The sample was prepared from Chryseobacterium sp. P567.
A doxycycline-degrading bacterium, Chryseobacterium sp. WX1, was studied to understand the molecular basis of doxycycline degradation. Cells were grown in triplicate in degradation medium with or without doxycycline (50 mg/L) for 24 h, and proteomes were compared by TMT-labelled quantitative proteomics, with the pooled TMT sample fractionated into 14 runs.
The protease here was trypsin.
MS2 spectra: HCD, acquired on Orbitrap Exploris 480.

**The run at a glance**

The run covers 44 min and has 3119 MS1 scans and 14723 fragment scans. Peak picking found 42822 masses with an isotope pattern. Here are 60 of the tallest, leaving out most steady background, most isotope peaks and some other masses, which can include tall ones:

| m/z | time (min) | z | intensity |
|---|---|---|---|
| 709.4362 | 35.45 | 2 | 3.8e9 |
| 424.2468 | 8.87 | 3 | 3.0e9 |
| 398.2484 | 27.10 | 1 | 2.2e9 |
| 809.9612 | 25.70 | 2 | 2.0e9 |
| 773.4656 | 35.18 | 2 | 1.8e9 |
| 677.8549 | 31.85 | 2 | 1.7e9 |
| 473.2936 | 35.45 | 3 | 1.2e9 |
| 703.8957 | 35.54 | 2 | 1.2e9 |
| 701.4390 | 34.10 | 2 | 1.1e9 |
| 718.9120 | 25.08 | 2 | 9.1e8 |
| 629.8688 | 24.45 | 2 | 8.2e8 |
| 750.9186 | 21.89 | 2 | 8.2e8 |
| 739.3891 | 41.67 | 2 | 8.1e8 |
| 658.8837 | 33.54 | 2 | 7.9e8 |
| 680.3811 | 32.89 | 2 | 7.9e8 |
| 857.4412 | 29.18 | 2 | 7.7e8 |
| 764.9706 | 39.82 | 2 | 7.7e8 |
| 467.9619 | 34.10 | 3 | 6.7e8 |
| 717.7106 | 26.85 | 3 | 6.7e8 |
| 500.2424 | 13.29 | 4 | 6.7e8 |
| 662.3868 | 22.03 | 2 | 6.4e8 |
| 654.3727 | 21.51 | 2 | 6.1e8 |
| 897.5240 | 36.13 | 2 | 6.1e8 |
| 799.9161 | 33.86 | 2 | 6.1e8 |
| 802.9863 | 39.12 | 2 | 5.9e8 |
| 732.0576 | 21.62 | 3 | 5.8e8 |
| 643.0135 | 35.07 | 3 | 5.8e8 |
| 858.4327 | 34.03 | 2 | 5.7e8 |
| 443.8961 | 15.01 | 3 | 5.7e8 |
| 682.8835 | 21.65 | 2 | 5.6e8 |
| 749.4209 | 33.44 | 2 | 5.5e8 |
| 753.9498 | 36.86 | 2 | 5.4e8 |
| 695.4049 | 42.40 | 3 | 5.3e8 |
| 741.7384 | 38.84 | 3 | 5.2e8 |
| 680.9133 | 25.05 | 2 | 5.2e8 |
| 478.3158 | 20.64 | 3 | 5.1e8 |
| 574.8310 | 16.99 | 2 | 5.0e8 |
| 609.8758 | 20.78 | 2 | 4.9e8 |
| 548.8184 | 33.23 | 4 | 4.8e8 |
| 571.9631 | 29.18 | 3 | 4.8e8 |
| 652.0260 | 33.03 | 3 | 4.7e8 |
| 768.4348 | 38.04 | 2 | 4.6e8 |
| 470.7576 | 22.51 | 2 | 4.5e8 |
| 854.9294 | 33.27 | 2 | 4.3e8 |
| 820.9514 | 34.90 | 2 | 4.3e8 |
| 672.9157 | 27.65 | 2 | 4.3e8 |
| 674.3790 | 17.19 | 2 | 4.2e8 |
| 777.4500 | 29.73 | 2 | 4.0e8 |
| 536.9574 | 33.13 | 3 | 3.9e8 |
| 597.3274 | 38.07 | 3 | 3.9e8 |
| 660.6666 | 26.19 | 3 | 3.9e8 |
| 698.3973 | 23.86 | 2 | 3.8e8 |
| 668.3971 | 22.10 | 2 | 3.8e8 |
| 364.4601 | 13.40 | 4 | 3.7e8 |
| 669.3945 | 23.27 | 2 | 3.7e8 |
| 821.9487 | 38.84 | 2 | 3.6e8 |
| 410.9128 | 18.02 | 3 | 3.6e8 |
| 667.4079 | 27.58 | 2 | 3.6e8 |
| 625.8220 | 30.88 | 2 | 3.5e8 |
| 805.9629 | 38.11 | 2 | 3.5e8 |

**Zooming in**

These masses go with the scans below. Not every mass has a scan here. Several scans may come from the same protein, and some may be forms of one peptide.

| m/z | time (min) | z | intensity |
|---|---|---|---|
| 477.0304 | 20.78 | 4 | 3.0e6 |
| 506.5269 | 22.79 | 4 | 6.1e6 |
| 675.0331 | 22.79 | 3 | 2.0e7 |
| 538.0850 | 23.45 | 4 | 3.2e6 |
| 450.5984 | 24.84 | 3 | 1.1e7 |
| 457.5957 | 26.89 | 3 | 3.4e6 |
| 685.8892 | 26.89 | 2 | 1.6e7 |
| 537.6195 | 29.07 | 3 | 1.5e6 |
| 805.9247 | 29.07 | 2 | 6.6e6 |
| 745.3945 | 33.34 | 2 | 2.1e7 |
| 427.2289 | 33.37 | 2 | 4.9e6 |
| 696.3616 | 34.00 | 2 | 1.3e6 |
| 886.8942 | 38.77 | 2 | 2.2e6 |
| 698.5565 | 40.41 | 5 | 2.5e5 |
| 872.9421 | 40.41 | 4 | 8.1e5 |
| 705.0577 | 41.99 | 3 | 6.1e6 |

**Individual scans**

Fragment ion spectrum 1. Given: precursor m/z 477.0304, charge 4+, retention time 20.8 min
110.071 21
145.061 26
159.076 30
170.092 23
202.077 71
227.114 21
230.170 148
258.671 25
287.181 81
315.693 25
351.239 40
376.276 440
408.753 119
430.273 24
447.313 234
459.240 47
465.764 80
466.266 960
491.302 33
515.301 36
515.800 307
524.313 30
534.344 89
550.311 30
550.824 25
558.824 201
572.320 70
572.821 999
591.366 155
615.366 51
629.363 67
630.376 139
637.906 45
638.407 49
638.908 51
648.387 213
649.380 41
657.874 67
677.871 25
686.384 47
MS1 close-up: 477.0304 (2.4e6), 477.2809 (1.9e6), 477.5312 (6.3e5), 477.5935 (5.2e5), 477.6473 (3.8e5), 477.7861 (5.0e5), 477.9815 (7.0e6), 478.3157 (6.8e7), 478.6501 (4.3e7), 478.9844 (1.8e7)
Explained peaks: 145.061 = internal GS; 159.076 = internal SA; 230.170 = intact tag; 258.671 = y3-H2O++; 287.181 = y4-H2O++; 315.693 = y5-H2O++; 351.239 = b2++; 376.276 = y1; 408.753 = b3++; 447.313 = y2; 466.266 = b4++; 515.800 = b5++; 534.344 = y3; 572.821 = b6++; 591.366 = y4; 629.363 = b7++; 630.376 = y5-H2O; 648.387 = y5; 657.874 = b8++; 677.871 = b9-NH3++; 686.384 = b9++
Best match: [TMT6plex]-NK[TMT6plex]DDVNLGGSAK[TMT6plex] (0.99)
Protein: Metal-dependent hydrolase (EU348_11410, A0A411DN14, Chryseobacterium indologenes)

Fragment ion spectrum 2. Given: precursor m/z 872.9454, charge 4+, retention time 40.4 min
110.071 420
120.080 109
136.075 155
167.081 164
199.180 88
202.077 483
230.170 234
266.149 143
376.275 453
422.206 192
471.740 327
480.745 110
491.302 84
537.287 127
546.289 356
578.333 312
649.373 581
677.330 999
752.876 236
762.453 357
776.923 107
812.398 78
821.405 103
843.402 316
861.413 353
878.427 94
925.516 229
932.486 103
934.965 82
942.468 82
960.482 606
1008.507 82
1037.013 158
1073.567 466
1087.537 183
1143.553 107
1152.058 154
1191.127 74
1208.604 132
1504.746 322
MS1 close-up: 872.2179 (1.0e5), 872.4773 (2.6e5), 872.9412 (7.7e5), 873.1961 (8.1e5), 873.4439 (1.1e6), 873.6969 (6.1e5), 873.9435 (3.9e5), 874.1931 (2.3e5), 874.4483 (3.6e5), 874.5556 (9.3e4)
Explained peaks: 110.071 = immonium H; 120.080 = immonium F; 136.075 = immonium Y; 230.170 = intact tag; 376.275 = y1; 491.302 = y2; 546.289 = b3; 578.333 = y3; 649.373 = y4; 677.330 = b4; 752.876 = y11++; 762.453 = y5; 812.398 = y12-H2O++; 821.405 = y12++; 843.402 = b6-H2O; 861.413 = b6; 878.427 = y13++; 925.516 = y6; 932.486 = a7; 934.965 = y14++; 942.468 = b7-H2O; 960.482 = b7; 1008.507 = y15++; 1037.013 = y16++; 1073.567 = b8; 1087.537 = y17++; 1143.553 = y18-NH3++; 1152.058 = y18++; 1208.604 = y19++; 1504.746 = y11
Best match: [TMT6plex]-MNAMPSVLIETGFINHPEESHYIASDK[TMT6plex] (0.99)
Protein: N-acetylmuramoyl-L-alanine amidase (EU348_12515, A0A411DU74, Chryseobacterium indologenes)

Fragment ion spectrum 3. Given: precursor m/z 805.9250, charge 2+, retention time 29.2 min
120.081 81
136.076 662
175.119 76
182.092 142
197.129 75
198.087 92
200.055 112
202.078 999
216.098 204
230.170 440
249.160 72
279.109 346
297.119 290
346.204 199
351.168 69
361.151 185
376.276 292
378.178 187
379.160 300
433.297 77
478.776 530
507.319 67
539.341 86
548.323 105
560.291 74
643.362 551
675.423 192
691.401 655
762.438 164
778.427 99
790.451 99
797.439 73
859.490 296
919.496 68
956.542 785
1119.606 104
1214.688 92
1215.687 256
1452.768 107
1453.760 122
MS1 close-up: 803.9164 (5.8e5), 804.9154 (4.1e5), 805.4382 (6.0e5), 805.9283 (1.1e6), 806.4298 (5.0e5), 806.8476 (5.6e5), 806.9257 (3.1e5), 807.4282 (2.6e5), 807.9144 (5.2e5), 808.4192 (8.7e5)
Explained peaks: 136.076 = immonium Y; 198.087 = b2-H2O; 216.098 = b2; 230.170 = intact tag; 351.168 = a3; 361.151 = b3-H2O; 376.276 = y1; 379.160 = b3; 478.776 = y7++; 507.319 = y2; 691.401 = y4; 762.438 = y5; 859.490 = y6; 956.542 = y7; 1119.606 = y8; 1214.688 = y9-H2O
Best match: NTYIYPPAPSMK[TMT6plex] (0.99)
Protein: methylmalonyl-CoA mutase (EU348_13470, A0A411DP90, Chryseobacterium indologenes)

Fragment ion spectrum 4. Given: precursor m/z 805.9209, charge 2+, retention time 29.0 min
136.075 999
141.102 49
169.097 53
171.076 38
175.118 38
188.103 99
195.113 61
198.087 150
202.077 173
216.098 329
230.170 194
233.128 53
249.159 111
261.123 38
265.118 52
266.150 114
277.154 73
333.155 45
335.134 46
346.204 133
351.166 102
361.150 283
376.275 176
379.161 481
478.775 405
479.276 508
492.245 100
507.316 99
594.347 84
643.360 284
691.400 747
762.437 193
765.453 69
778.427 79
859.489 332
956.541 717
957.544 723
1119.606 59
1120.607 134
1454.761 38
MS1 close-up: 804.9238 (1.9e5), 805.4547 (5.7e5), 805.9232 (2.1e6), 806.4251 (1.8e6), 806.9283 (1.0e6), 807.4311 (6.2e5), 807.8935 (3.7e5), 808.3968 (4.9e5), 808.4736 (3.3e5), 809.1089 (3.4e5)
The same precursor as scan 3 and at about the same time. Shared peaks include scan 3's y1, y2, y4, y5, y6, y7, y7++ and y8.
Explained peaks: 136.075 = immonium Y; 141.102 = internal PA-CO; 169.097 = internal PA; 188.103 = a2; 195.113 = internal PP; 198.087 = b2-H2O; 216.098 = b2; 230.170 = intact tag; 233.128 = internal YP-CO; 249.159 = internal YI-CO; 261.123 = internal YP; 265.118 = internal TY; 266.150 = internal PPA; 277.154 = internal YI; 351.166 = a3; 361.150 = b3-H2O; 376.275 = y1; 379.161 = b3; 478.775 = y7++; 492.245 = b4; 507.316 = y2; 594.347 = y3; 691.400 = y4; 762.437 = y5; 859.489 = y6; 956.541 = y7; 957.544 = y7 iso1; 1119.606 = y8
Best match: NTYIYPPAPSMK[TMT6plex] (0.90)
Protein: methylmalonyl-CoA mutase (EU348_13470, A0A411DP90, Chryseobacterium indologenes)

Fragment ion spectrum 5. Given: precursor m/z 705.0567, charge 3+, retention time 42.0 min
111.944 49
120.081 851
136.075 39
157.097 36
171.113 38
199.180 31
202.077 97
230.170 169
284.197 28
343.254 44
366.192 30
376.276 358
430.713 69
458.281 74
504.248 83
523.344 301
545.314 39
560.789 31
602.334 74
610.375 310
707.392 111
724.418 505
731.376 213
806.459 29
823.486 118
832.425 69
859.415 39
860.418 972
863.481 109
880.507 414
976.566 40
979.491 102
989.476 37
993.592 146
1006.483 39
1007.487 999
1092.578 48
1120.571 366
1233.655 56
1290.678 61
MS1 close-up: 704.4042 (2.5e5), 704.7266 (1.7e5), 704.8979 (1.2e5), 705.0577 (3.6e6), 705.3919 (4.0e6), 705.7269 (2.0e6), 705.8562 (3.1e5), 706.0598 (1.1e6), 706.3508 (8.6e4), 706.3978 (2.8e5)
Explained peaks: 120.081 = immonium F; 157.097 = internal GV; 171.113 = internal IG; 230.170 = intact tag; 284.197 = internal IIG; 343.254 = b1; 376.276 = y1; 458.281 = b2; 523.344 = y2; 545.314 = b3; 602.334 = b4; 610.375 = y3; 707.392 = y4-NH3; 724.418 = y4; 731.376 = b5; 806.459 = y5-NH3; 823.486 = y5; 832.425 = a6; 860.418 = b6; 863.481 = y6-NH3; 880.507 = y6; 976.566 = y7-NH3; 979.491 = a7; 989.476 = b7-H2O; 993.592 = y7; 1007.487 = b7; 1092.578 = a8; 1120.571 = b8; 1233.655 = b9; 1290.678 = b10
Best match: [TMT6plex]-IDSGEEFIIGVNSFK[TMT6plex] (0.99)
Protein: methylmalonyl-CoA mutase (EU348_13470, A0A411DP90, Chryseobacterium indologenes)

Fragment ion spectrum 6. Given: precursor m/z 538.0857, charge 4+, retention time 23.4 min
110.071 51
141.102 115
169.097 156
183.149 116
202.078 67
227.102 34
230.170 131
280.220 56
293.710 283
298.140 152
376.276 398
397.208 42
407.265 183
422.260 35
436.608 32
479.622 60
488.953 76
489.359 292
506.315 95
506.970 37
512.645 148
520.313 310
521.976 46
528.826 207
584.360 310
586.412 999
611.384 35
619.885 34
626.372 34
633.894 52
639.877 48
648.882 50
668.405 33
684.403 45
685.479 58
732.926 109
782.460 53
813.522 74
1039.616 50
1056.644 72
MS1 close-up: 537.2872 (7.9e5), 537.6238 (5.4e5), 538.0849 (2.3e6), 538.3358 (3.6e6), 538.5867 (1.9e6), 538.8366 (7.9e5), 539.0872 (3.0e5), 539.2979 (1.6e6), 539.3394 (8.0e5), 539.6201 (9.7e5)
Explained peaks: 141.102 = internal PA-CO; 169.097 = internal PA; 227.102 = internal PE; 230.170 = intact tag; 293.710 = y3++; 298.140 = internal PAE; 376.276 = y1; 397.208 = internal PAEV; 422.260 = b7+++; 488.953 = b9+++; 489.359 = y2; 521.976 = b10+++; 584.360 = b3; 586.412 = y3; 668.405 = b8++; 685.479 = y4; 732.926 = b9++; 782.460 = b10++
Best match: K[TMT6plex]PEPEK[TMT6plex]PAEVPLK[TMT6plex] (0.55); alternatively [TMT6plex]-KPEPEK[TMT6plex]PAEVPLK[TMT6plex] (0.40)
Same sequence; the site is what is uncertain.
Protein: N-acetylmuramoyl-L-alanine amidase (EU348_12515, A0A411DU74, Chryseobacterium indologenes)

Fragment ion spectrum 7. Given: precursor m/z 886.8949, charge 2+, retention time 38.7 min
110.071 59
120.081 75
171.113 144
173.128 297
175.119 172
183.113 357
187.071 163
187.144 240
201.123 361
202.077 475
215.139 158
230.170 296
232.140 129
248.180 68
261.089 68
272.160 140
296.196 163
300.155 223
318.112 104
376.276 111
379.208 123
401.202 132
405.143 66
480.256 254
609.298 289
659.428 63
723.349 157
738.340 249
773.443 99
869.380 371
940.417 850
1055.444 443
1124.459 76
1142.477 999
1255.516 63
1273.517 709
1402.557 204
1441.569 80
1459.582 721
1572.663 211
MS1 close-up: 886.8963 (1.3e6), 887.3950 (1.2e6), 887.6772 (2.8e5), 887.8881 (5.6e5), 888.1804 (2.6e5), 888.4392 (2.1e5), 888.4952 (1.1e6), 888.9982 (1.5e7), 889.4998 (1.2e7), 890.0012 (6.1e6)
Explained peaks: 120.081 = immonium F; 171.113 = internal LG; 173.128 = a2; 175.119 = y1; 183.113 = b2-H2O; 187.071 = internal GE; 187.144 = internal TL-CO; 201.123 = b2; 215.139 = internal TL; 232.140 = y2; 261.089 = internal EM; 272.160 = internal TLG; 296.196 = b3-H2O; 300.155 = internal LGE; 318.112 = internal GEM; 379.208 = y3; 401.202 = internal TLGE; 405.143 = internal GEMS; 480.256 = y4; 609.298 = y5; 738.340 = y6; 869.380 = y7; 940.417 = y8; 1055.444 = y9; 1124.459 = y10-H2O; 1142.477 = y10; 1255.516 = y11-H2O; 1273.517 = y11; 1402.557 = y12; 1441.569 = y13-H2O; 1459.582 = y13; 1572.663 = y14
Best match: VTLGEMSDAMEETFGR (0.99)
Protein: a variant or close relative of methylmalonyl-CoA mutase (EU348_13470, A0A411DP90, Chryseobacterium indologenes)

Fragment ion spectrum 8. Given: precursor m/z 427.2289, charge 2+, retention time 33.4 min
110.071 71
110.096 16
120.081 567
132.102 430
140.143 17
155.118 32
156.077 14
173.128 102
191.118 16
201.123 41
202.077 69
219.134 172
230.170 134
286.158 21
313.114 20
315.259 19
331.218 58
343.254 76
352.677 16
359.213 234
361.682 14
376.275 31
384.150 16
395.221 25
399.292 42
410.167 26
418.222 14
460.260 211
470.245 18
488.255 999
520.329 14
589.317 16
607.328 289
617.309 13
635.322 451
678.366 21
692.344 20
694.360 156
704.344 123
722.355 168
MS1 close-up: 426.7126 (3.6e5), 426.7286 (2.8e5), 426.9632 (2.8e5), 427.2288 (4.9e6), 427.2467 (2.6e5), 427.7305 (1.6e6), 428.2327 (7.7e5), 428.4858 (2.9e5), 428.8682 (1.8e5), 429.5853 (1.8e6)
Explained peaks: nothing assigned
Best match: unassigned

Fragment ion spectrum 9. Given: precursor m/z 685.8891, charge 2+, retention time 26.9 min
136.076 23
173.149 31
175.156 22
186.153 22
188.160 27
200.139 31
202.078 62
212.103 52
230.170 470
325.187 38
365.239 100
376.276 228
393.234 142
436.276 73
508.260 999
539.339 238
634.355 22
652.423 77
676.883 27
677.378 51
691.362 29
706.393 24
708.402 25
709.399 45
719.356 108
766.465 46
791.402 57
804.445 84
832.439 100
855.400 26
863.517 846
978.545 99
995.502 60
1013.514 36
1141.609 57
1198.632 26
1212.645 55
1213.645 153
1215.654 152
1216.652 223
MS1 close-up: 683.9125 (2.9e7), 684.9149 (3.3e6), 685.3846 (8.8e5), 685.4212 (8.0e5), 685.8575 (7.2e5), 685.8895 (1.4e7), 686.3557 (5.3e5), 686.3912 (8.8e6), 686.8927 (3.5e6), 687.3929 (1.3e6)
Explained peaks: 136.076 = immonium Y; 212.103 = internal PN; 230.170 = intact tag; 325.187 = internal PNI; 365.239 = a1; 376.276 = y1; 393.234 = b1; 508.260 = b2; 539.339 = y2; 652.423 = y3; 676.883 = prec-H2O++; 677.378 = prec-NH3++; 691.362 = a4; 719.356 = b4; 766.465 = y4; 804.445 = a5; 832.439 = b5; 863.517 = y5; 978.545 = y6; 995.502 = b6
Best match: [TMT6plex]-YDPNIYK[TMT6plex] (0.99)
Protein: Polysaccharide deacetylase (EG352_10845, A0A1Z3W453, Chryseobacterium indologenes)

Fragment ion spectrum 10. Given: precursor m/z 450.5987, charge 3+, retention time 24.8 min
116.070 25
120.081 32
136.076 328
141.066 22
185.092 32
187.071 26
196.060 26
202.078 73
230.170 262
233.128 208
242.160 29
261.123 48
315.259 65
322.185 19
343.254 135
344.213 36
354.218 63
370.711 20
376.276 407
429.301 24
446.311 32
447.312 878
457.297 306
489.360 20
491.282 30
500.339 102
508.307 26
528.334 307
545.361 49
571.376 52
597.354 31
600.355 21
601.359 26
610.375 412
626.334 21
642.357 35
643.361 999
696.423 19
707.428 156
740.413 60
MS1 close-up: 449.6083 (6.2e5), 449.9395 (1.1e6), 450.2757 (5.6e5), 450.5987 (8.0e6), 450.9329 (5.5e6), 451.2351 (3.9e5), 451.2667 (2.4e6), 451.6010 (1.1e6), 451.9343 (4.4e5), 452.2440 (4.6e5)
Explained peaks: 136.076 = immonium Y; 187.071 = internal AD; 230.170 = intact tag; 233.128 = internal PY-CO; 261.123 = internal PY; 315.259 = a1; 343.254 = b1; 354.218 = y4++; 376.276 = y1; 429.301 = a2; 447.312 = y2; 457.297 = b2; 500.339 = a3; 528.334 = b3; 610.375 = y3; 626.334 = b4-NH3; 643.361 = b4; 707.428 = y4; 740.413 = b5
Best match: [TMT6plex]-INADPYAK[TMT6plex] (0.99)
Protein: M28 family peptidase (EU348_17655, A0A411DRA9, Chryseobacterium indologenes)

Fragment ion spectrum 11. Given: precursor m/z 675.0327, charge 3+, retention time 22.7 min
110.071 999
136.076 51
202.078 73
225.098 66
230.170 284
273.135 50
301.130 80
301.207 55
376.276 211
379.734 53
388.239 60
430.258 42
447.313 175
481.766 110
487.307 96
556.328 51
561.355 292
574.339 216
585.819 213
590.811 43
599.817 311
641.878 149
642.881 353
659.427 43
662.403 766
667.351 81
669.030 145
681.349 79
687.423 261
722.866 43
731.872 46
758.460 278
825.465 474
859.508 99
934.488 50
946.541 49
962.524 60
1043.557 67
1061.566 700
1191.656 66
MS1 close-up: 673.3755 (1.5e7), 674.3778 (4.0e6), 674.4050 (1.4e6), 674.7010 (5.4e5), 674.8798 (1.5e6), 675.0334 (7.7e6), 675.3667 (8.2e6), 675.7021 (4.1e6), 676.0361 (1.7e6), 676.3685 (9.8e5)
Explained peaks: 110.071 = immonium H; 136.076 = immonium Y; 230.170 = intact tag; 273.135 = internal HY-CO; 301.130 = internal HY; 301.207 = b1; 376.276 = y1; 388.239 = b2; 447.313 = y2; 481.766 = y6++; 487.307 = b3; 556.328 = b4-H2O; 561.355 = y3; 574.339 = b4; 590.811 = b10-H2O++; 599.817 = b10++; 659.427 = a5; 662.403 = y4; 669.030 = prec-H2O+++; 681.349 = b11++; 687.423 = b5; 722.866 = b12-H2O++; 731.872 = b12++; 758.460 = b6; 825.465 = y5; 859.508 = b7; 946.541 = b8; 962.524 = y6; 1043.557 = b9-H2O; 1061.566 = b9
Best match: [TMT6plex]-ASVSLATSDHYTNAK[TMT6plex] (0.99)
Protein: Single-stranded DNA-binding protein (ssb, A0A411DQH4, Chryseobacterium indologenes)

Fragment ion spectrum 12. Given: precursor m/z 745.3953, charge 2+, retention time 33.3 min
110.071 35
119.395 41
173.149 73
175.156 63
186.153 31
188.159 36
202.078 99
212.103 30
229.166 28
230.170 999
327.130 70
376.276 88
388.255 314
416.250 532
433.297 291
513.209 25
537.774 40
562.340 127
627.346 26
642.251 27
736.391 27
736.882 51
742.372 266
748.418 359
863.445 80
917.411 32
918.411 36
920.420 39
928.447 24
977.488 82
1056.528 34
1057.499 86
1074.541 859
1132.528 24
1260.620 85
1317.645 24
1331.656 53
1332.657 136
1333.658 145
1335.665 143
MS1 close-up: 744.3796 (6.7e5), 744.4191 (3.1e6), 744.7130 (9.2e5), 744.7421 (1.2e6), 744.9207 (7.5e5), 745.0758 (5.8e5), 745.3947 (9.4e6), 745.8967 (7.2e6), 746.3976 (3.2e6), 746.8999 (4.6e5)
Explained peaks: 212.103 = internal PN; 230.170 = intact tag; 327.130 = internal PND; 376.276 = y1; 388.255 = a1; 416.250 = b1; 433.297 = y2; 513.209 = internal PNDW; 537.774 = y7++; 562.340 = y3; 627.346 = b3; 642.251 = internal PNDWE; 736.391 = prec-H2O++; 736.882 = prec-NH3++; 742.372 = b4; 748.418 = y4; 863.445 = y5; 928.447 = b5; 977.488 = y6; 1056.528 = y7-H2O; 1057.499 = b6; 1074.541 = y7
Best match: [TMT6plex]-WPNDWEGK[TMT6plex] (0.50); alternatively [TMT6plex]-WPDNWEGK[TMT6plex] (0.25)
The peaks leave doubt about the order of one residue pair.

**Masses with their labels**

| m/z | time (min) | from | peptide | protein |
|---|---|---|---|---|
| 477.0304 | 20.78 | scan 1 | [TMT6plex]-NK[TMT6plex]DDVNLGGSAK[TMT6plex] | Metal-dependent hydrolase (A0A411DN14) |
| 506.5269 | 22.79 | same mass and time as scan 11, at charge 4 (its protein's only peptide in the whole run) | [TMT6plex]-ASVSLATSDHYTNAK[TMT6plex] | ssb (rests on one peptide) |
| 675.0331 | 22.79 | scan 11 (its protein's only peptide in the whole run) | [TMT6plex]-ASVSLATSDHYTNAK[TMT6plex] | ssb (rests on one peptide) |
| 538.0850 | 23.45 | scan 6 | K[TMT6plex]PEPEK[TMT6plex]PAEVPLK[TMT6plex] (site uncertain) | N-acetylmuramoyl-L-alanine amidase (A0A411DU74) |
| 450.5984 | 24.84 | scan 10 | [TMT6plex]-INADPYAK[TMT6plex] | M28 family peptidase (A0A411DRA9) |
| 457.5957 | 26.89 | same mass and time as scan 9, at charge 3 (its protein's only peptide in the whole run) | [TMT6plex]-YDPNIYK[TMT6plex] | Polysaccharide deacetylase (A0A1Z3W453) (rests on one peptide) |
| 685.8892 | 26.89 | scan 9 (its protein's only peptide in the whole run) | [TMT6plex]-YDPNIYK[TMT6plex] | Polysaccharide deacetylase (A0A1Z3W453) (rests on one peptide) |
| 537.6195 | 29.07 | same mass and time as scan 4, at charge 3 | NTYIYPPAPSMK[TMT6plex] | methylmalonyl-CoA mutase (A0A411DP90) |
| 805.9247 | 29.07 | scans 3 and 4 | NTYIYPPAPSMK[TMT6plex] | methylmalonyl-CoA mutase (A0A411DP90) |
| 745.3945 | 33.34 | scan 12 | [TMT6plex]-WPNDWEGK[TMT6plex] (only a guess) | - |
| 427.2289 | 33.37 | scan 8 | unassigned | - |
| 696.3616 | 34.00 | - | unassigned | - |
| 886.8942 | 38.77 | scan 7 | VTLGEMSDAMEETFGR | a variant or close relative of methylmalonyl-CoA mutase (A0A411DP90) |
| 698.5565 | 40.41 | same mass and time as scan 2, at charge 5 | [TMT6plex]-MNAMPSVLIETGFINHPEESHYIASDK[TMT6plex] | N-acetylmuramoyl-L-alanine amidase (A0A411DU74) |
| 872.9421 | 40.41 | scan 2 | [TMT6plex]-MNAMPSVLIETGFINHPEESHYIASDK[TMT6plex] | N-acetylmuramoyl-L-alanine amidase (A0A411DU74) |
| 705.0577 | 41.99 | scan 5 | [TMT6plex]-IDSGEEFIIGVNSFK[TMT6plex] | methylmalonyl-CoA mutase (A0A411DP90) |

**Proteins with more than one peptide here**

- Scans 2 and 6: 2 peptides of N-acetylmuramoyl-L-alanine amidase (EU348_12515, A0A411DU74, Chryseobacterium indologenes). These scans cover residues 197-223 and 255-267 of its 414 residues.
- Scans 3, 4, 5 and 7: 3 peptides of methylmalonyl-CoA mutase (EU348_13470, A0A411DP90, Chryseobacterium indologenes) or of its close relatives.